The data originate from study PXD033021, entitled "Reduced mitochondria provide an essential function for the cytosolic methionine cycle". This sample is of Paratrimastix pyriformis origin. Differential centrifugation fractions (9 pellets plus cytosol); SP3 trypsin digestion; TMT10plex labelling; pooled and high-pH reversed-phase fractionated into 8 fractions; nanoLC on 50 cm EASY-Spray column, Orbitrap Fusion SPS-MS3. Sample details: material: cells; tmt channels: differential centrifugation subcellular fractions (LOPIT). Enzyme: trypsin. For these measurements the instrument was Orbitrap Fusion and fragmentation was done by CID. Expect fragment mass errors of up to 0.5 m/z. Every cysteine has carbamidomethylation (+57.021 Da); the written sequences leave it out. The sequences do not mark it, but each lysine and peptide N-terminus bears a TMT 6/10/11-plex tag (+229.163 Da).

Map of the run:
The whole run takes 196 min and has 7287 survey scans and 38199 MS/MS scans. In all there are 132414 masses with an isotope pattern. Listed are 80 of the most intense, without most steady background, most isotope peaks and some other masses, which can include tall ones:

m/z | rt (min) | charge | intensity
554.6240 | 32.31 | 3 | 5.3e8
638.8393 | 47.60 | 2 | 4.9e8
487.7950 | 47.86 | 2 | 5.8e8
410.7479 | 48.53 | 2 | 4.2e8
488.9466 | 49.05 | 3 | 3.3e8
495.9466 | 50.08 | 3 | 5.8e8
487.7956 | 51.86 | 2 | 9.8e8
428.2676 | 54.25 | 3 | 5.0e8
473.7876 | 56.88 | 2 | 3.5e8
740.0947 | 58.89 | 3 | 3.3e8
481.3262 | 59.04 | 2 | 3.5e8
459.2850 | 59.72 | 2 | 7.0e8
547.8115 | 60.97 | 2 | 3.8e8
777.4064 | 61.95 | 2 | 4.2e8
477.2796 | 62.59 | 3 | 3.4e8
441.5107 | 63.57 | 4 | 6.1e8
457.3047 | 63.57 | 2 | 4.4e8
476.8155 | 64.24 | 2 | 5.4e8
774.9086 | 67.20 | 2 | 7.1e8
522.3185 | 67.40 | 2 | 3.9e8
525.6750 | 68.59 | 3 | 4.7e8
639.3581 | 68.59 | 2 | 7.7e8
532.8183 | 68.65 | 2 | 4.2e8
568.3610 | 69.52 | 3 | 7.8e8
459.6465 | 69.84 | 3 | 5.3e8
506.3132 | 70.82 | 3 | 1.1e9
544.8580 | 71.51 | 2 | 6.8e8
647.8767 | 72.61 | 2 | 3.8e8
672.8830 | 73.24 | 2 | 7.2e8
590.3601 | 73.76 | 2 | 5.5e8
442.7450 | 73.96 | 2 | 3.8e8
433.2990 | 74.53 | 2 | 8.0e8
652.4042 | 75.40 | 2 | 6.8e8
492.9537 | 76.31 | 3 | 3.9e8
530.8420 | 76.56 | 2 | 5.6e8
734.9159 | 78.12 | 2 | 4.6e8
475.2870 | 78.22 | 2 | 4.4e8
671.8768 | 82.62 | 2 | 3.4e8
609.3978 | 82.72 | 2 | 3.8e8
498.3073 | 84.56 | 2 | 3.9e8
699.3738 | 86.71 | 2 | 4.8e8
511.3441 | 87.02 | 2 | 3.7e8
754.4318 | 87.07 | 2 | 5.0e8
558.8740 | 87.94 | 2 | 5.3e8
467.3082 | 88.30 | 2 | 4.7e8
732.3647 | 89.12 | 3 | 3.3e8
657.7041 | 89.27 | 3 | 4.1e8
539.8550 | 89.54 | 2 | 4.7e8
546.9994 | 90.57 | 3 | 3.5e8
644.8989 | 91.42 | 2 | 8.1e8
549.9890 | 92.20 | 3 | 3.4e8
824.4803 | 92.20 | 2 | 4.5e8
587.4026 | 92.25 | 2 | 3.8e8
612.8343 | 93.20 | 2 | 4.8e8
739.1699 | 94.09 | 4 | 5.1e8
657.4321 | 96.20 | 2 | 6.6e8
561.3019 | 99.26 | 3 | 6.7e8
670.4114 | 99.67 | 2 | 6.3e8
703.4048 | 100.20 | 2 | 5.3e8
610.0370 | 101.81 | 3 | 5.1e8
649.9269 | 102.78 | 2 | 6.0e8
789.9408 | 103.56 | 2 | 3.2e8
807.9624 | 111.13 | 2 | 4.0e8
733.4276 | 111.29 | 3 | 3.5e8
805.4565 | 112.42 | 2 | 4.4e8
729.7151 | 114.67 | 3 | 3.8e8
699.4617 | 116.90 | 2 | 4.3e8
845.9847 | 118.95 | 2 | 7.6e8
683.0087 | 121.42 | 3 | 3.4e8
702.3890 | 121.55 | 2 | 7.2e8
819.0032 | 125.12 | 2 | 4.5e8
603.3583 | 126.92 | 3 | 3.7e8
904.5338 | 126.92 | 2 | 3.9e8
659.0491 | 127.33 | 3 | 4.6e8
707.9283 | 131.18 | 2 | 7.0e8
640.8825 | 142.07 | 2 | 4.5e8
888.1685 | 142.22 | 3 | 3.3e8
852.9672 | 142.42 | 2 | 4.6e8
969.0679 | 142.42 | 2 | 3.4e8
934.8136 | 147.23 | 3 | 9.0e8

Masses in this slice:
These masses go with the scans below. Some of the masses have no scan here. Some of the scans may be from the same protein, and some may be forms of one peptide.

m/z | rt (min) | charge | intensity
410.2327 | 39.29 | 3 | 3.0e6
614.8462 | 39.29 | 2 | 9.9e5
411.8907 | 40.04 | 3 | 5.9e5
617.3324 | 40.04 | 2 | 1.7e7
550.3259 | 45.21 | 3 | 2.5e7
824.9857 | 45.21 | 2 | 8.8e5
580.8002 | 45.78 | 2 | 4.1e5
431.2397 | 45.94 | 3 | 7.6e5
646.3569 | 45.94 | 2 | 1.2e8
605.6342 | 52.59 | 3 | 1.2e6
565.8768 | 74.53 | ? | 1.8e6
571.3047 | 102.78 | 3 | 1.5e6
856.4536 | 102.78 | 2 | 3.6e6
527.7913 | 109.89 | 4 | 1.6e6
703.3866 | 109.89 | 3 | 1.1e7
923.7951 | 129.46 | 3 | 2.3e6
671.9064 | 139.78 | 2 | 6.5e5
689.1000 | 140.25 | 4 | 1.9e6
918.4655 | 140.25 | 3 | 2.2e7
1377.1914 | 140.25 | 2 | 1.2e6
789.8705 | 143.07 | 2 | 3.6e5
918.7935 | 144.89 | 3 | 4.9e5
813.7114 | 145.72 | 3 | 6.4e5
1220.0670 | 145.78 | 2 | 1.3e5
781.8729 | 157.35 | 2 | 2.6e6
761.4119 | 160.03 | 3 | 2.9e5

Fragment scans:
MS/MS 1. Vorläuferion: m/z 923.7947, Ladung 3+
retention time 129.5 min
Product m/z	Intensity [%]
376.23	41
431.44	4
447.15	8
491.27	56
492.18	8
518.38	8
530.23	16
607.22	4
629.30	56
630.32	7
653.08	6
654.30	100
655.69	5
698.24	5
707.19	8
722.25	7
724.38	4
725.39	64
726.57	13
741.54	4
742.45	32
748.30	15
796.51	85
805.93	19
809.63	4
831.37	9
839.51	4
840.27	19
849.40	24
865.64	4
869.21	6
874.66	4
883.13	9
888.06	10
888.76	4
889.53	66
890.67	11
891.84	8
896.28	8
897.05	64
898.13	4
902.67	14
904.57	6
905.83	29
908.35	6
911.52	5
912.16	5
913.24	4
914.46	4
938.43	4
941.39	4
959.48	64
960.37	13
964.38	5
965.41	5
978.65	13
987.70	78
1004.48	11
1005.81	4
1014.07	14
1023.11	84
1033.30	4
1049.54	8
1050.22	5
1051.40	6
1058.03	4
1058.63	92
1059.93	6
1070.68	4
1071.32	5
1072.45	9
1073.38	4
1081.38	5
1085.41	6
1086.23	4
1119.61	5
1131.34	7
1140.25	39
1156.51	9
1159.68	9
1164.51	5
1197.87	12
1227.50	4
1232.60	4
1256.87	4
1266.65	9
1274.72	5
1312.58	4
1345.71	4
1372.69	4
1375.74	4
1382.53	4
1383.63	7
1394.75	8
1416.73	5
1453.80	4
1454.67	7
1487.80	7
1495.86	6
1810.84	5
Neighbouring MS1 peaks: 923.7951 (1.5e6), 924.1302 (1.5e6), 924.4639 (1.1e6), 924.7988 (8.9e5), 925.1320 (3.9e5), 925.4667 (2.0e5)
Possible peptides:
  NSVVLFDDM(ox)QTDSLYAAYDK 0.99
Fragment matches: y1 = 376.23 | y2 = 491.27 | y3 = 654.30 | y4 = 725.39 | y5 = 796.51 | y6 = 959.48 | y7 = 1072.45 | y8 = 1159.68 | y9 = 1274.72 | y10 = 1375.74 | b3 = 530.23 | b4 = 629.30 | b5 = 742.45 | b6 = 889.53 | b7 = 1004.48 | b8 = 1119.61 | b9 = 1266.65 | b10 = 1394.75 | b11(2+) = 748.30 | b12(2+) = 805.93 | b13(2+) = 849.40 | b14 = 1810.84 | b14(2+) = 905.83 | b15(2+) = 987.70 | b16(2+) = 1023.11 | b17(2+) = 1058.63 | b18(2+) = 1140.25 | b19(2+) = 1197.87 | b5-H2O = 724.38 | b13-H2O(2+) = 840.27 | b14-H2O(2+) = 897.05 | b15-H2O(2+) = 978.65 | b16-H2O(2+) = 1014.07 | y2 iso1 = 492.18 | b4 iso1 = 630.32 | y4 iso1 = 726.57 | b6 iso1 = 890.67 | y6 iso1 = 960.37 | y7 iso1 = 1073.38

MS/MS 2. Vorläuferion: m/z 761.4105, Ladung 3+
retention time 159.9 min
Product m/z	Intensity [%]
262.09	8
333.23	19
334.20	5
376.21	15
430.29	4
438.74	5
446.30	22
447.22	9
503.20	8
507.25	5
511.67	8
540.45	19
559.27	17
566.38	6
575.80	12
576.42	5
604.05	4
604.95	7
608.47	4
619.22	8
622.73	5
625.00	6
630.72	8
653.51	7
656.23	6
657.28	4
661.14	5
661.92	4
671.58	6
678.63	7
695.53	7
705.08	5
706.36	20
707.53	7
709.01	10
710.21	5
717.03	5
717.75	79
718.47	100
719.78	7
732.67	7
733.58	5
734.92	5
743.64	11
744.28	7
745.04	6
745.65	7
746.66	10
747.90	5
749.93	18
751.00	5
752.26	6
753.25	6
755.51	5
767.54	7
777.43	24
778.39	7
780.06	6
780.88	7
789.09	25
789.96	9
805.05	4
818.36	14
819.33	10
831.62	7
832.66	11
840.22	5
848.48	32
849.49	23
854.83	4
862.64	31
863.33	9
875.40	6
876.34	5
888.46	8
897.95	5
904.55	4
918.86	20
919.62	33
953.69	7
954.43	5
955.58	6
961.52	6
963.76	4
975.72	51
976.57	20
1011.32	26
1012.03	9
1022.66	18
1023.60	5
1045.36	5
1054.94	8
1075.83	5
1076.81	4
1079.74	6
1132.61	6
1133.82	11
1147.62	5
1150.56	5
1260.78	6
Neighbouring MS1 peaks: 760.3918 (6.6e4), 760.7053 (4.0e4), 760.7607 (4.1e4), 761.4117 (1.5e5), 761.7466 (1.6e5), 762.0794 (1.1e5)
Possible peptides:
  TVCEVGFGAGNLAAFLLASR 0.99
Fragment matches: y2 = 262.09 | y3 = 333.23 | y4 = 446.30 | y5 = 559.27 | y6 = 706.36 | y7 = 777.43 | y8 = 848.48 | y9 = 961.52 | y13 = 1260.78 | b2 = 430.29 | b5 = 818.36 | b6 = 875.40 | b7 = 1022.66 | b8(2+) = 540.45 | b9 = 1150.56 | b9(2+) = 575.80 | b12(2+) = 717.75 | b14(2+) = 789.09 | b15(2+) = 862.64 | b16(2+) = 918.86 | b17(2+) = 975.72 | b18(2+) = 1011.32 | b12-H2O(2+) = 709.01 | y4 iso1 = 447.22 | y6 iso1 = 707.53 | y7 iso1 = 778.39 | b7 iso1 = 1023.60

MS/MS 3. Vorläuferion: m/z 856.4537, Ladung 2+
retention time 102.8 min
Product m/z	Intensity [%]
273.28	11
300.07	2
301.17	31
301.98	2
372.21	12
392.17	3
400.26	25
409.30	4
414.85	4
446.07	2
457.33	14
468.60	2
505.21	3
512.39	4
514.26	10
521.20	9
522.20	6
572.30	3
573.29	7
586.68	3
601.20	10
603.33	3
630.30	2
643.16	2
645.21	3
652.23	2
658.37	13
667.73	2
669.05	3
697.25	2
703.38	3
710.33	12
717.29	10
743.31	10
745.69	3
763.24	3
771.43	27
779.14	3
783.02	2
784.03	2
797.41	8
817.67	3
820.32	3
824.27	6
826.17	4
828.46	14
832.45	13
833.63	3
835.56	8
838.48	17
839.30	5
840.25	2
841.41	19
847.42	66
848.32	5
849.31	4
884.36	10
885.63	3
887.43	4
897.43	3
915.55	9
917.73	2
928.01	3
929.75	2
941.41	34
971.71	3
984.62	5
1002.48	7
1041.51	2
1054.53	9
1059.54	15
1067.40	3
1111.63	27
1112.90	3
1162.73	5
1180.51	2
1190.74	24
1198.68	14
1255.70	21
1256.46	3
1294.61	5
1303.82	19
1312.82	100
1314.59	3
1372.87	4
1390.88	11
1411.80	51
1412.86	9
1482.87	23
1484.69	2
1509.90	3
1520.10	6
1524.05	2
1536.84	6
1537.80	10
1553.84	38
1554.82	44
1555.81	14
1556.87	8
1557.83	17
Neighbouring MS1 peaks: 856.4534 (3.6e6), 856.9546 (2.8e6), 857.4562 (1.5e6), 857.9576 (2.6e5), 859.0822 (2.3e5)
Possible peptides:
  AVGGSGLGSSGMLSFR 0.99
Fragment matches: y3 = 409.30 | y6 = 710.33 | y7 = 797.41 | y8 = 884.36 | y9 = 941.41 | y10 = 1054.53 | y11 = 1111.63 | y12 = 1198.68 | y13 = 1255.70 | y14 = 1312.82 | y15 = 1411.80 | b1 = 301.17 | b2 = 400.26 | b3 = 457.33 | b4 = 514.26 | b5 = 601.20 | b6 = 658.37 | b7 = 771.43 | b8 = 828.46 | b9 = 915.55 | b10 = 1002.48 | b11 = 1059.54 | b12 = 1190.74 | b13 = 1303.82 | b14 = 1390.88 | b15 = 1537.80 | y3-NH3 = 392.17 | y4-NH3 = 505.21 | y12-H2O = 1180.51 | y14-H2O = 1294.61 | b9-H2O = 897.43 | b10-H2O = 984.62 | b11-H2O = 1041.51 | b14-H2O = 1372.87 | a1 = 273.28 | a2 = 372.21 | a5 = 573.29 | a6 = 630.30 | p-H2O(2+) = 847.42 | y15 iso1 = 1412.86

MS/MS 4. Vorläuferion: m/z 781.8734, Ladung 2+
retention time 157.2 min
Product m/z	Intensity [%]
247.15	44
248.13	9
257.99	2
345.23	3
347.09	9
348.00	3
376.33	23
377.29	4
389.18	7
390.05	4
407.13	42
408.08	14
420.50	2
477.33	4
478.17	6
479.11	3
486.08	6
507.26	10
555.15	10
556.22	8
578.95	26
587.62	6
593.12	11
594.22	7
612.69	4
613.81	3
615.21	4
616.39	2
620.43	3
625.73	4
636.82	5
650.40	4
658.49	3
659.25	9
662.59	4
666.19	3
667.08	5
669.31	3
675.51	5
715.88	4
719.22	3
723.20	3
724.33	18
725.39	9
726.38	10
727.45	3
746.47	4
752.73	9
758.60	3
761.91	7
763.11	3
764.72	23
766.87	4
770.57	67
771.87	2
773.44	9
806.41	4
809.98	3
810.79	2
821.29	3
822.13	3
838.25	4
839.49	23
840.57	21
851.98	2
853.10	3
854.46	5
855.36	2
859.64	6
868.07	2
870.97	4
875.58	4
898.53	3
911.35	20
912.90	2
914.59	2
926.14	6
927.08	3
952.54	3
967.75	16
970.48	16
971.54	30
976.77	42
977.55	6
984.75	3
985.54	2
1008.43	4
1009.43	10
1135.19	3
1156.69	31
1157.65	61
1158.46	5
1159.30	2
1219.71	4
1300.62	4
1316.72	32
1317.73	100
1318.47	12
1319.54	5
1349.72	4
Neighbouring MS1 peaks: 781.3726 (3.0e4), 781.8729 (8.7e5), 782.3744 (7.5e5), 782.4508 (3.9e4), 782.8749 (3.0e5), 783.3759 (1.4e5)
Possible peptides:
  DPIGNIMWCPM 0.99
Fragment matches: y2 = 247.15 | y3 = 407.13 | y4 = 593.12 | y5 = 724.33 | y8 = 1008.43 | b1 = 345.23 | b3 = 555.15 | b5 = 726.38 | b6 = 839.49 | b7 = 970.48 | b8 = 1156.69 | b9 = 1316.72 | y3-H2O = 389.18 | b7-H2O = 952.54 | y3 iso1 = 408.08 | y5 iso1 = 725.39 | b5 iso1 = 727.45

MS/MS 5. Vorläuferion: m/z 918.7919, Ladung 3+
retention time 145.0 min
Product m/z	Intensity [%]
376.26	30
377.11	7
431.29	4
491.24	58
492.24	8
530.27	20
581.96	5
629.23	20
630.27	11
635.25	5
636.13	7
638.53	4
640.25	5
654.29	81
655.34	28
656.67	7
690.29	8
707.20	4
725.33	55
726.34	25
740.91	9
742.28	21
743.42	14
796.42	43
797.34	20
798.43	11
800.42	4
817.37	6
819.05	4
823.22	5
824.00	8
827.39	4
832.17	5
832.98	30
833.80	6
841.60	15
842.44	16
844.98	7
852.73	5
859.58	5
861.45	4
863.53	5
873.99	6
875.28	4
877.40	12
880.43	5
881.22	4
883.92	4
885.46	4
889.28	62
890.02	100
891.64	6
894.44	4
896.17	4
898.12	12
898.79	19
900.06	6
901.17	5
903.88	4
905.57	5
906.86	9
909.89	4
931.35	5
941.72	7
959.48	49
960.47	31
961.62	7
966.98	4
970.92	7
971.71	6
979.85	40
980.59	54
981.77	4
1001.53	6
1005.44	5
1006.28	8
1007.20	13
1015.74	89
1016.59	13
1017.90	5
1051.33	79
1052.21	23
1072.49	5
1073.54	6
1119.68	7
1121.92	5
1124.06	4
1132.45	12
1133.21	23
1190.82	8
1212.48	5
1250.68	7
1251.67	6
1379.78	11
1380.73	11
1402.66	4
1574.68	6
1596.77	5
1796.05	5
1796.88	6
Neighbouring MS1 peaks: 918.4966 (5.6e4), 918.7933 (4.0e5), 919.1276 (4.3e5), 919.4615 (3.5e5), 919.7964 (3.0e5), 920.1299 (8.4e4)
Against scan 1, this peptide measures about 15.01 Da lighter. The peaks in common include scan 1's b8, y1, y2, y3, y4, y5, y6 and y7. Moved by the same mass, divided by the ion's charge: that scan's b11(2+) to 740.91, b13(2+) to 841.60, b14(2+) to 898.79, b15(2+) to 979.85, b16(2+) to 1015.74.
Possible peptides:
  NSVVLFDDMQ(deam)TDSLYAAYDK 0.90
Fragment matches: y1 = 376.26 | y2 = 491.24 | y3 = 654.29 | y4 = 725.33 | y5 = 796.42 | y6 = 959.48 | y7 = 1072.49 | y15(2+) = 1007.20 | b2 = 431.29 | b3 = 530.27 | b4 = 629.23 | b5 = 742.28 | b8 = 1119.68 | b9 = 1250.68 | b10(2+) = 690.29 | b11(2+) = 740.91 | b13(2+) = 841.60 | b14(2+) = 898.79 | b15(2+) = 979.85 | b16(2+) = 1015.74 | b17(2+) = 1051.33 | b18(2+) = 1132.45 | b13-H2O(2+) = 832.98 | b14-H2O(2+) = 889.28 | b15-H2O(2+) = 970.92 | a6 = 861.45 | y1 iso1 = 377.11 | y2 iso1 = 492.24 | y3 iso1 = 655.34 | y4 iso1 = 726.34 | y5 iso1 = 797.34 | y6 iso1 = 960.47 | b9 iso1 = 1251.67

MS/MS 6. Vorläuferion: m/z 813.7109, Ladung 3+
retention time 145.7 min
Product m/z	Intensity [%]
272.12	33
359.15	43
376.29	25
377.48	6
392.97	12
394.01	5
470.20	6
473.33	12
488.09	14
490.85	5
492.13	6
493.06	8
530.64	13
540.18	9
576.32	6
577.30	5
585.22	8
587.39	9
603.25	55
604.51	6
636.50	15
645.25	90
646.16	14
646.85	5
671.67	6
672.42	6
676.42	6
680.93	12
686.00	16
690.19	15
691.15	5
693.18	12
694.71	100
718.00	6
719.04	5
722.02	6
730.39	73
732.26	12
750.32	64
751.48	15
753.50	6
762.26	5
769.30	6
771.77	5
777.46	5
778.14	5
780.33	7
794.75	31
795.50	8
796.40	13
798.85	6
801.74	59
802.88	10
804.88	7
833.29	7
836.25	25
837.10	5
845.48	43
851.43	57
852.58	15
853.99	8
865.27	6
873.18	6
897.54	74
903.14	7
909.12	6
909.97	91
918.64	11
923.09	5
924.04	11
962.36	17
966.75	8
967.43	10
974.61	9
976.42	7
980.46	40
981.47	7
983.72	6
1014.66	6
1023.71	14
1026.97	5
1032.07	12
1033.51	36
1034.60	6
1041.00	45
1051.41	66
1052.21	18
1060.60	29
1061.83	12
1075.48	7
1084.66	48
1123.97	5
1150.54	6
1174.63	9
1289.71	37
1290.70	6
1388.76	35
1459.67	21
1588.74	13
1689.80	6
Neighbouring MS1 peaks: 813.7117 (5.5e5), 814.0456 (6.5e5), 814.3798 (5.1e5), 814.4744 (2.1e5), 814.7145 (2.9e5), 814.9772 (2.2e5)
Possible peptides:
  IEDYFYNDVAETFDESPR 0.99
Fragment matches: y2 = 272.12 | y3 = 359.15 | y4 = 488.09 | y5 = 603.25 | y7 = 851.43 | y8 = 980.46 | y8(2+) = 490.85 | y9 = 1051.41 | y10 = 1150.54 | y12(2+) = 690.19 | y13(2+) = 771.77 | b3 = 587.39 | b5 = 897.54 | b6 = 1060.60 | b7 = 1174.63 | b8 = 1289.71 | b8(2+) = 645.25 | b9 = 1388.76 | b9(2+) = 694.71 | b10 = 1459.67 | b10(2+) = 730.39 | b11 = 1588.74 | b11(2+) = 794.75 | b15(2+) = 1041.00 | b16(2+) = 1084.66 | y4-H2O = 470.20 | y5-H2O = 585.22 | y7-H2O = 833.29 | y8-H2O = 962.36 | b9-H2O(2+) = 686.00 | b13-H2O(2+) = 909.97 | b14-H2O(2+) = 967.43 | b15-H2O(2+) = 1032.07 | b16-H2O(2+) = 1075.48 | b17-H2O(2+) = 1123.97 | y6-H2O or b4-H2O = 732.26 | y6 or b4 = 750.32 | y14-H2O(2+) or b12-H2O(2+) = 836.25 | y14(2+) or b12(2+) = 845.48 | y7 iso1 = 852.58 | y8 iso1 = 981.47 | b8 iso1 = 1290.70

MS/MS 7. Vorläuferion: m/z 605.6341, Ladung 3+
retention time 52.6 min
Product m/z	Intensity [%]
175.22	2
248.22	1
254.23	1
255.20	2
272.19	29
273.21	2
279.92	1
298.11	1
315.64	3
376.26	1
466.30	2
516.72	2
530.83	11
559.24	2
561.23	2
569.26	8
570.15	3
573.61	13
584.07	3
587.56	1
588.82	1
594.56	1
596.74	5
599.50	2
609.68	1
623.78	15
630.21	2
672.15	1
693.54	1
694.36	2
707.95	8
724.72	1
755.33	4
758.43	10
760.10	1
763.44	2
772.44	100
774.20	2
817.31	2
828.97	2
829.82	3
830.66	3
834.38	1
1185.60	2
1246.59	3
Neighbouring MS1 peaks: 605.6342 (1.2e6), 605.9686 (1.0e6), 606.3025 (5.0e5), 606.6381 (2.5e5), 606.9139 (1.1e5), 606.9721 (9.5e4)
Possible peptides:
  ERDFGPEGEPAEPR 0.99
Fragment matches: y2 = 272.19 | y5 = 569.26 | y7 = 755.33 | b3 = 630.21 | b3(2+) = 315.64 | b5 = 834.38 | b7(2+) = 530.83 | b8(2+) = 559.24 | b9 = 1246.59 | b9(2+) = 623.78 | b11(2+) = 707.95 | b12(2+) = 772.44 | b12-H2O(2+) = 763.44 | y5 iso1 = 570.15

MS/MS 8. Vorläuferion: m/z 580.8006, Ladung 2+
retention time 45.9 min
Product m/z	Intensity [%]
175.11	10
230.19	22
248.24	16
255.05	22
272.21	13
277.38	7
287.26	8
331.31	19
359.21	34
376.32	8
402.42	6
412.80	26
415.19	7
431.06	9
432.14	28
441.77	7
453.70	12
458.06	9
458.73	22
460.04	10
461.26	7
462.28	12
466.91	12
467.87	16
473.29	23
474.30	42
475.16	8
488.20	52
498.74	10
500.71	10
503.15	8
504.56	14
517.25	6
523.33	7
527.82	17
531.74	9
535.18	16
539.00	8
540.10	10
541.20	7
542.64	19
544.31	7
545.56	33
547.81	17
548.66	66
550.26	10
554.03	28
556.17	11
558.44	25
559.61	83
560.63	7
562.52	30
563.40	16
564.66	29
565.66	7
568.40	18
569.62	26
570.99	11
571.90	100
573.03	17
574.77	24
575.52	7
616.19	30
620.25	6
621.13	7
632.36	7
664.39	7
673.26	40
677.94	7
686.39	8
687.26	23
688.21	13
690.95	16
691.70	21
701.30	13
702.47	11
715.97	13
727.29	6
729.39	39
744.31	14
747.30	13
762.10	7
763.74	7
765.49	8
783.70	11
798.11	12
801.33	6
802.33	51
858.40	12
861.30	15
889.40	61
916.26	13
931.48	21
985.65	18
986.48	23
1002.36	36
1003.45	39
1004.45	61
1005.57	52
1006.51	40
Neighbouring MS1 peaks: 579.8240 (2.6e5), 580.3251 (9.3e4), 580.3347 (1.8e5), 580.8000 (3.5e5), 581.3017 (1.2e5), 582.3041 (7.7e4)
Possible peptides:
  EEQLCPR 0.99
Fragment matches: y1 = 175.11 | y2 = 272.21 | y3 = 432.14 | y5 = 673.26 | y6 = 802.33 | b1 = 359.21 | b2 = 488.20 | b3 = 616.19 | b4 = 729.39 | b5 = 889.40 | b6 = 986.48 | y2-NH3 = 255.05 | y3-NH3 = 415.19 | p-H2O(2+) = 571.90

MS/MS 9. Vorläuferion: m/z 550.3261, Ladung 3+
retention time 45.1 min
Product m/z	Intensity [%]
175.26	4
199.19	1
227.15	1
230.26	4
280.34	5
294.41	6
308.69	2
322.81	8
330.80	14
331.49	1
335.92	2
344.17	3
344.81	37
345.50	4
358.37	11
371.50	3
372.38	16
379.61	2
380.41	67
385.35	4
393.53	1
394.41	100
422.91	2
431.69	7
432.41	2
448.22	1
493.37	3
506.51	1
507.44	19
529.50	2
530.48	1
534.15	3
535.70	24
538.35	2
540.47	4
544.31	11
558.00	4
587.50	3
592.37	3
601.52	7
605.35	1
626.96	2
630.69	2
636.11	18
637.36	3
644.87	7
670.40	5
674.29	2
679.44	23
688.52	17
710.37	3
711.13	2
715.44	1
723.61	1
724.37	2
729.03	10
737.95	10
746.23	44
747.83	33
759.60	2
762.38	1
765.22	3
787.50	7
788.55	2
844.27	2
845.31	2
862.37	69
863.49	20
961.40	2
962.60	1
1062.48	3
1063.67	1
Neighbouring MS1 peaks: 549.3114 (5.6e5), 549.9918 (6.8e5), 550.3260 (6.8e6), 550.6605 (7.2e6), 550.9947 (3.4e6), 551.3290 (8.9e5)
Possible peptides:
  KTVPETSSSVR 0.99
Fragment matches: y1 = 175.26 | y7 = 765.22 | y8 = 862.37 | y8(2+) = 431.69 | y9 = 961.40 | y10 = 1062.48 | b1 = 587.50 | b1(2+) = 294.41 | b2(2+) = 344.81 | b3 = 787.50 | b3(2+) = 394.41 | b5(2+) = 507.44 | b6(2+) = 558.00 | b7(2+) = 601.52 | b8(2+) = 644.87 | b10(2+) = 737.95 | y3-NH3 = 344.17 | b2-H2O = 670.40 | b7-H2O(2+) = 592.37 | b9-H2O(2+) = 679.44 | b10-H2O(2+) = 729.03 | y6 or b8-H2O(2+) = 636.11 | b2 or b9(2+) = 688.52 | p-H2O(3+) = 544.31 | b3 iso1 = 788.55 | y8 iso1 = 863.49 | y9 iso1 = 962.60 | y10 iso1 = 1063.67

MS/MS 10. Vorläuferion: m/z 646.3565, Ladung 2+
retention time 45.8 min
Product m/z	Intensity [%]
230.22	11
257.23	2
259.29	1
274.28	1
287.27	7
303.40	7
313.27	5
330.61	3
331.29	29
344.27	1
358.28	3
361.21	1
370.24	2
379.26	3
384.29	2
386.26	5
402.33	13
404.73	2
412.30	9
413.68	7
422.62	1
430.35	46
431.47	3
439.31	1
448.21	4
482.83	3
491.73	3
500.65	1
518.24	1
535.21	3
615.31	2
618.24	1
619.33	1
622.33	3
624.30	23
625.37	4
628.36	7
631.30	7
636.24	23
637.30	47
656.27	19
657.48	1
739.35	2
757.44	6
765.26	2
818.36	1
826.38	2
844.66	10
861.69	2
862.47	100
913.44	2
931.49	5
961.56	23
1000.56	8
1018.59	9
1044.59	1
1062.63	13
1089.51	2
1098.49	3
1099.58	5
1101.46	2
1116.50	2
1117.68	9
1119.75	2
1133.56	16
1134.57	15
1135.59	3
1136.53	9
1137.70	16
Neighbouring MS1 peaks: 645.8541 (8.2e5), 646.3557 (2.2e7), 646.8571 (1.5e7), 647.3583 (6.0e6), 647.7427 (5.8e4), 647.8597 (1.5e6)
Relative to scan 9, the neutral mass is about 357.26 Da lighter. Shared peaks include that scan's y8 and y9. Moved by the same mass: scan 9's b3 to 430.35 (b2 here).
Possible peptides:
  TVPETSSSVR 0.99
Fragment matches: y2 = 274.28 | y4 = 448.21 | y5 = 535.21 | y6 = 636.24 | y8 = 862.47 | y9 = 961.56 | b1 = 331.29 | b2 = 430.35 | b4 = 656.27 | b5 = 757.44 | b6 = 844.66 | b7 = 931.49 | b8 = 1018.59 | b9 = 1117.68 | b2-H2O = 412.30 | b7-H2O = 913.44 | b8-H2O = 1000.56 | b9-H2O = 1099.58 | a1 = 303.40 | a2 = 402.33 | a4 = 628.36 | p-H2O(2+) = 637.30 | b2 iso1 = 431.47

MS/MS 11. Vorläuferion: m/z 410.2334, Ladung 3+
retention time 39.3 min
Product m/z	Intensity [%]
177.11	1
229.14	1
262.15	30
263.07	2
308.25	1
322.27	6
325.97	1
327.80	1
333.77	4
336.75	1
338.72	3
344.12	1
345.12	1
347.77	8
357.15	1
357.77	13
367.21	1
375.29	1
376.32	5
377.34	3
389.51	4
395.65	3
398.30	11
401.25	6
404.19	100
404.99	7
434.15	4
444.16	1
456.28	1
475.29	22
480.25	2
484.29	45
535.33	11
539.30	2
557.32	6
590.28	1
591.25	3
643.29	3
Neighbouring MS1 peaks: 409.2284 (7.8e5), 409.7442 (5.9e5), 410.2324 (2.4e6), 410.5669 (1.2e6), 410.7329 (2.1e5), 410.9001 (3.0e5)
Possible peptides:
  LITHTGDSR 0.99
Fragment matches: y2 = 262.15 | y4 = 434.15 | y5 = 535.33 | b3 = 557.32 | b4(2+) = 347.77 | b5(2+) = 398.30 | b7(2+) = 484.29 | b7-H2O(2+) = 475.29 | p-H2O(3+) = 404.19

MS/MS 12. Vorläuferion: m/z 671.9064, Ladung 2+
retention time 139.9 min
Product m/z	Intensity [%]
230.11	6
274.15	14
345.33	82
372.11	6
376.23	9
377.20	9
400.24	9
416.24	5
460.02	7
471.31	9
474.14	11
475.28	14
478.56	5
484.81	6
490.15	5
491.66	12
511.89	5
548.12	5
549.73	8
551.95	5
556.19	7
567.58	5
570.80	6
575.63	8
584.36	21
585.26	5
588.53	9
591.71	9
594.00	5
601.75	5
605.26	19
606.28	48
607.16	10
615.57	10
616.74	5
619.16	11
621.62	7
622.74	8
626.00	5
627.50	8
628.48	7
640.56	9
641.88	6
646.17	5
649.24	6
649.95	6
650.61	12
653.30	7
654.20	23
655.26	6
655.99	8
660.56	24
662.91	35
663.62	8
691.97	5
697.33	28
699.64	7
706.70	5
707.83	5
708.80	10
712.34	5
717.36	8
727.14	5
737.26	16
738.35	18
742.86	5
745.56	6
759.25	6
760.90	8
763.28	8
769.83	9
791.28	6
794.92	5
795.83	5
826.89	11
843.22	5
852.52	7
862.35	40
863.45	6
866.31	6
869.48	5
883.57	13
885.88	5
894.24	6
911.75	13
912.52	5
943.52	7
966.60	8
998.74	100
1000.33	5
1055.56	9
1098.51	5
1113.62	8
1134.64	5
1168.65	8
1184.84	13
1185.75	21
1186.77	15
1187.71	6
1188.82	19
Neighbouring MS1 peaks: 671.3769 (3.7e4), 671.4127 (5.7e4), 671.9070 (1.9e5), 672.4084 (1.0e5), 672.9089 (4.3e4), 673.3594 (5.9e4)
Possible peptides:
  GLALLWDGLR 0.99
Fragment matches: y3 = 345.33 | y8 = 943.52 | b2 = 400.24 | b3 = 471.31 | b4 = 584.36 | b5 = 697.33 | b6 = 883.57 | b7 = 998.74 | b8 = 1055.56 | b9 = 1168.65 | p-H2O(2+) = 662.91 | b4 iso1 = 585.26

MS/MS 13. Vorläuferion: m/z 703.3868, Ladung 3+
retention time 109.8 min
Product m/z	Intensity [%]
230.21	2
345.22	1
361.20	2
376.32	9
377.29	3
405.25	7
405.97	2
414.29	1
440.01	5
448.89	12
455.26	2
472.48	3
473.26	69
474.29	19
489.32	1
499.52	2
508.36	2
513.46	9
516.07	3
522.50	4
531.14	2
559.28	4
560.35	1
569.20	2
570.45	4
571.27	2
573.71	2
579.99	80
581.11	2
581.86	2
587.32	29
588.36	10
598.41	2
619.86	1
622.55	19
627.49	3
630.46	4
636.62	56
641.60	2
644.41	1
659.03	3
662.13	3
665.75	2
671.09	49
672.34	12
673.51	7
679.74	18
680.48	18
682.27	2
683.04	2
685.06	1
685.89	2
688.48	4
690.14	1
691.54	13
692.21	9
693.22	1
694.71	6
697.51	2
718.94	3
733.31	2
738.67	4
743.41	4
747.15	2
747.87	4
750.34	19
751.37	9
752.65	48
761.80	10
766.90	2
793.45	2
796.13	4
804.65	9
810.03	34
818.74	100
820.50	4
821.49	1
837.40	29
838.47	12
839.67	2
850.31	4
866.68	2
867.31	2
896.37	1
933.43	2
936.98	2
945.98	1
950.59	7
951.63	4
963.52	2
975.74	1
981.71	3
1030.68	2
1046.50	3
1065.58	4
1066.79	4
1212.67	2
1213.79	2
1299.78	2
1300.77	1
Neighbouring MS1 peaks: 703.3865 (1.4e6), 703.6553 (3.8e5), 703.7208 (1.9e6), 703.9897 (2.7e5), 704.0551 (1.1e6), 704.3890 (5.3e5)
Possible peptides:
  DTILHSFDISYNPK 0.99
Fragment matches: y1 = 376.32 | y2 = 473.26 | y3 = 587.32 | y4 = 750.34 | y5 = 837.40 | y6 = 950.59 | y7 = 1065.58 | y10(2+) = 718.94 | b3 = 559.28 | b4 = 672.34 | b5(2+) = 405.25 | b6(2+) = 448.89 | b8(2+) = 579.99 | b9(2+) = 636.62 | b10(2+) = 679.74 | b11(2+) = 761.80 | b12(2+) = 818.74 | b7-H2O(2+) = 513.46 | b10-H2O(2+) = 671.09 | b11-H2O(2+) = 752.65 | y2 iso1 = 474.29 | b3 iso1 = 560.35 | y3 iso1 = 588.36 | y4 iso1 = 751.37 | y5 iso1 = 838.47 | y6 iso1 = 951.63

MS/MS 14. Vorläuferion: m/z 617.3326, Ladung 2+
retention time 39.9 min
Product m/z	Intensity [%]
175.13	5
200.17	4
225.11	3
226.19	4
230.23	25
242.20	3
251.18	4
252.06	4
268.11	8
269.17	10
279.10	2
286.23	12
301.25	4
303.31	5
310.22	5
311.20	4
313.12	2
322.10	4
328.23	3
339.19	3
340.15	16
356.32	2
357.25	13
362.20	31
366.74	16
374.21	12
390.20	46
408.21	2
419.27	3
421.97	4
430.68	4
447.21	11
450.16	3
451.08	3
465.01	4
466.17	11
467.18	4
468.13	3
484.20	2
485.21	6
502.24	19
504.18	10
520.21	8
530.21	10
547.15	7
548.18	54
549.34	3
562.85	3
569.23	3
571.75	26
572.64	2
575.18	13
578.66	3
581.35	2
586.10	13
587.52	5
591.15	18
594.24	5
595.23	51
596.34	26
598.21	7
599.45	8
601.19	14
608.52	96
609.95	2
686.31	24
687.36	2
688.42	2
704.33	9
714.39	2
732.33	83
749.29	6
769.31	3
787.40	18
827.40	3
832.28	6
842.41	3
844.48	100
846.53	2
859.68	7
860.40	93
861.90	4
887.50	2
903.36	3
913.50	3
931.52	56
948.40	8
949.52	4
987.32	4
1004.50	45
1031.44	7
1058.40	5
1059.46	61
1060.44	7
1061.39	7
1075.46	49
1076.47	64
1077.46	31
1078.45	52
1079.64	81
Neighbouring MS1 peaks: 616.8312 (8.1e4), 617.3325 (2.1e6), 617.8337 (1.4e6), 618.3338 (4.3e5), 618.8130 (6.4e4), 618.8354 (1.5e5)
Possible peptides:
  CGTALQAQR 0.99
Fragment matches: y1 = 175.13 | y3 = 374.21 | y4 = 502.24 | y6 = 686.31 | y7 = 787.40 | y8 = 844.48 | b1 = 390.20 | b2 = 447.21 | b3 = 548.18 | b5 = 732.33 | b6 = 860.40 | b7 = 931.52 | b8 = 1059.46 | y4-H2O = 484.20 | y4-NH3 = 485.21 | y7-H2O = 769.31 | y8-NH3 = 827.40 | b3-H2O = 530.21 | b4-H2O = 601.19 | b5-H2O = 714.39 | b6-H2O = 842.41 | b7-H2O = 913.50 | a1 = 362.20 | a2 = 419.27 | a3 = 520.21 | a5 = 704.33 | p-H2O(2+) = 608.52 | b3 iso1 = 549.34 | y6 iso1 = 687.36 | b8 iso1 = 1060.44

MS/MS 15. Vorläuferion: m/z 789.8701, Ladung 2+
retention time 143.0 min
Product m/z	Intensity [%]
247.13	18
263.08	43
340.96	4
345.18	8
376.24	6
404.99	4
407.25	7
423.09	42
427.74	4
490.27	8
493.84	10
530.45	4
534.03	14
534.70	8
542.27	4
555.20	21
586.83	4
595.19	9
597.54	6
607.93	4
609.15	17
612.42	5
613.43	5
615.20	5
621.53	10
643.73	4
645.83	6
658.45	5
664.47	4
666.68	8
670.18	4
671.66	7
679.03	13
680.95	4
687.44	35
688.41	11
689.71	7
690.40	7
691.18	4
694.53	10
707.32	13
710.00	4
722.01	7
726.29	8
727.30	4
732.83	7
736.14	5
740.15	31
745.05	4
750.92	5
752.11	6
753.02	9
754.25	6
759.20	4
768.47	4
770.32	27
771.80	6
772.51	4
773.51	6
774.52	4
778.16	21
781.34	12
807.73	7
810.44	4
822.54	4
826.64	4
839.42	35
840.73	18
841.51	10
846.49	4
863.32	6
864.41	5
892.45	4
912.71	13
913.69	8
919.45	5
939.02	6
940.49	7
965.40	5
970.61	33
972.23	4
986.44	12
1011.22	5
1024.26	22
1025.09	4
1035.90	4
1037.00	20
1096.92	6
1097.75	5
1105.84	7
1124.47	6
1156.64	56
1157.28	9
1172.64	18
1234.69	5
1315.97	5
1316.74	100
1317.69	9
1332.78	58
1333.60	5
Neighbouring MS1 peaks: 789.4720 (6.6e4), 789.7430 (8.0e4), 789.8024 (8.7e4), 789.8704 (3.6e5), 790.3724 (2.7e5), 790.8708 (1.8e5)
Compared with scan 4, the neutral mass is about 15.99 Da heavier. Shared peaks include that scan's b1, b3, b5, b6, b7, b8 and b9. Moved by the same mass: scan 4's y2 to 263.08, y3 to 423.09, y4 to 609.15, y5 to 740.15, y8 to 1024.26.
Possible peptides:
  DPIGNIMWCPM(ox) 0.98
Fragment matches: y2 = 263.08 | y3 = 423.09 | y4 = 609.15 | y5 = 740.15 | y8 = 1024.26 | b1 = 345.18 | b3 = 555.20 | b4 = 612.42 | b5 = 726.29 | b6 = 839.42 | b7 = 970.61 | b8 = 1156.64 | b9 = 1316.74 | b6-NH3 = 822.54 | b5 iso1 = 727.30 | y8 iso1 = 1025.09 | b9 iso1 = 1317.69

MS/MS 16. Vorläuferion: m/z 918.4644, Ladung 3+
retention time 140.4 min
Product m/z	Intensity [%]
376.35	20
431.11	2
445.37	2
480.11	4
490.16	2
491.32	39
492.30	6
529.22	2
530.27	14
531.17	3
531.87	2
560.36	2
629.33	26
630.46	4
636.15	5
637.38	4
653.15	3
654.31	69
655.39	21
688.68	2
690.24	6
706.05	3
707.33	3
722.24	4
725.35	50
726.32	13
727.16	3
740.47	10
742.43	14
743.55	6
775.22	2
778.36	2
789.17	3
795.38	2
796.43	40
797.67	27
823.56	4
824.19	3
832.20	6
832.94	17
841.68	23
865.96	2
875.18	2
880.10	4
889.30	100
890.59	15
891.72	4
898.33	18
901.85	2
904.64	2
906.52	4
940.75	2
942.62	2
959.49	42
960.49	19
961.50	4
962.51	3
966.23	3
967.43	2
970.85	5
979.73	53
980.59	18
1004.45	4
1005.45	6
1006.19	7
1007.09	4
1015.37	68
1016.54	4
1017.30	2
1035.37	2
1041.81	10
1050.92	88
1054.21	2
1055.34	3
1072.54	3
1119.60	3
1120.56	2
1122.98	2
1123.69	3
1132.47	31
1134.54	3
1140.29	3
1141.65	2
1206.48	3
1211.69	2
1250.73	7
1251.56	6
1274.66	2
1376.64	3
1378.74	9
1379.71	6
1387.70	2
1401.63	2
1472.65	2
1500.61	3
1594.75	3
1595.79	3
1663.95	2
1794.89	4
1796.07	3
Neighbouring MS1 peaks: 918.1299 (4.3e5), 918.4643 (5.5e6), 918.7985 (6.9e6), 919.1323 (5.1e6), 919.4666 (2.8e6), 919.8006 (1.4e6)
Relative to scan 5, this peptide measures about 0.98 Da lighter. The peaks in common include that scan's b18(2+), y1, y2, y3, y4, y5, y6 and y7.
Possible peptides:
  NSVVLFDDMQTDSLYAAYDK 0.99
Fragment matches: y1 = 376.35 | y2 = 491.32 | y3 = 654.31 | y4 = 725.35 | y5 = 796.43 | y6 = 959.49 | y7 = 1072.54 | y9 = 1274.66 | b2 = 431.11 | b3 = 530.27 | b4 = 629.33 | b5 = 742.43 | b7 = 1004.45 | b8 = 1119.60 | b9 = 1250.73 | b10 = 1378.74 | b11(2+) = 740.47 | b12 = 1594.75 | b13(2+) = 841.68 | b14 = 1794.89 | b14(2+) = 898.33 | b15(2+) = 979.73 | b16(2+) = 1015.37 | b17(2+) = 1050.92 | b18(2+) = 1132.47 | y4-H2O = 707.33 | y5-H2O = 778.36 | y8-H2O = 1141.65 | b18-H2O(2+) = 1122.98 | b14-H2O(2+) or b6 = 889.30 | y2 iso1 = 492.30 | b3 iso1 = 531.17 | b4 iso1 = 630.46 | y3 iso1 = 655.39 | y4 iso1 = 726.32 | b5 iso1 = 743.55 | y6 iso1 = 960.49 | b8 iso1 = 1120.56 | b9 iso1 = 1251.56 | b10 iso1 = 1379.71 | b12 iso1 = 1595.79 | b14 iso1 = 1796.07

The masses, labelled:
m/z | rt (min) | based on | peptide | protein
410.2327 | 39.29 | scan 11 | LITHTGDSR | Class I SAM-dependent methyltransferase (A0ABQ8UD19)
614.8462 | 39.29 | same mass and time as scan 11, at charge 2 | LITHTGDSR | Class I SAM-dependent methyltransferase (A0ABQ8UD19)
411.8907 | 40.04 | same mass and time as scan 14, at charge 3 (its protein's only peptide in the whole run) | CGTALQAQR | Uncharacterized protein (A0ABQ8UNC2) (rests on one peptide)
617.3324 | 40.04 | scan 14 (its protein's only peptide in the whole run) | CGTALQAQR | Uncharacterized protein (A0ABQ8UNC2) (rests on one peptide)
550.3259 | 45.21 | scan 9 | KTVPETSSSVR | Class I SAM-dependent methyltransferase (A0ABQ8UD19)
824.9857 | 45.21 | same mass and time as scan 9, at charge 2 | KTVPETSSSVR | Class I SAM-dependent methyltransferase (A0ABQ8UD19)
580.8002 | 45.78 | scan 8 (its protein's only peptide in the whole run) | EEQLCPR | RING-type domain-containing protein (A0ABQ8UKZ6) (rests on one peptide)
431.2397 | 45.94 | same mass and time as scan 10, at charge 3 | TVPETSSSVR | Class I SAM-dependent methyltransferase (A0ABQ8UD19)
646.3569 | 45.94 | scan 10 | TVPETSSSVR | Class I SAM-dependent methyltransferase (A0ABQ8UD19)
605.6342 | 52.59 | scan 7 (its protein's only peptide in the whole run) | ERDFGPEGEPAEPR | Amphiphysin (A0ABQ8UEJ8) (rests on one peptide)
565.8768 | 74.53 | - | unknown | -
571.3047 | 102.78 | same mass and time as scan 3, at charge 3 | AVGGSGLGSSGMLSFR | Protein transport protein Sec61 subunit beta (A0ABQ8UJI8)
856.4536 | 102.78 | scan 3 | AVGGSGLGSSGMLSFR | Protein transport protein Sec61 subunit beta (A0ABQ8UJI8)
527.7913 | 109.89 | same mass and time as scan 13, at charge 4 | DTILHSFDISYNPK | Class I SAM-dependent methyltransferase (A0ABQ8UD19)
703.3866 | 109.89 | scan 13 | DTILHSFDISYNPK | Class I SAM-dependent methyltransferase (A0ABQ8UD19)
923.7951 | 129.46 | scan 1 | NSVVLFDDM(ox)QTDSLYAAYDK | Class I SAM-dependent methyltransferase (A0ABQ8UD19)
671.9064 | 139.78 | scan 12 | GLALLWDGLR | Uncharacterized protein (A0ABQ8ULS7)
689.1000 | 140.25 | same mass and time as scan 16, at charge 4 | NSVVLFDDMQTDSLYAAYDK | Class I SAM-dependent methyltransferase (A0ABQ8UD19)
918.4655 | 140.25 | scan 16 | NSVVLFDDMQTDSLYAAYDK | Class I SAM-dependent methyltransferase (A0ABQ8UD19)
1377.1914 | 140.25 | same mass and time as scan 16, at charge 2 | NSVVLFDDMQTDSLYAAYDK | Class I SAM-dependent methyltransferase (A0ABQ8UD19)
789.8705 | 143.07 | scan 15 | DPIGNIMWCPM(ox) | Class I SAM-dependent methyltransferase (A0ABQ8UD19)
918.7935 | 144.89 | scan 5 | NSVVLFDDMQ(deam)TDSLYAAYDK | Class I SAM-dependent methyltransferase (A0ABQ8UD19)
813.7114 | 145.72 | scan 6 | IEDYFYNDVAETFDESPR | Uncharacterized protein (A0ABQ8ULS7)
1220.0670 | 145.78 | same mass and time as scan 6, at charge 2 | IEDYFYNDVAETFDESPR | Uncharacterized protein (A0ABQ8ULS7)
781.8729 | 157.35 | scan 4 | DPIGNIMWCPM | Class I SAM-dependent methyltransferase (A0ABQ8UD19)
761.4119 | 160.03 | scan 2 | TVCEVGFGAGNLAAFLLASR | Class I SAM-dependent methyltransferase (A0ABQ8UD19)

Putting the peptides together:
- Scans 1, 2, 4, 5, 9, 10, 11, 13, 15 and 16: 7 peptides of Class I SAM-dependent methyltransferase (PAPYR_8574, A0ABQ8UD19). These scans cover residues 119-129, 145-164, 166-179, 192-211 and 240-259 of its 295 residues.
- Scans 6 and 12: 2 peptides of Uncharacterized protein (PAPYR_5843, A0ABQ8ULS7). These scans cover residues 397-414 and 694-703 of its 1007 residues.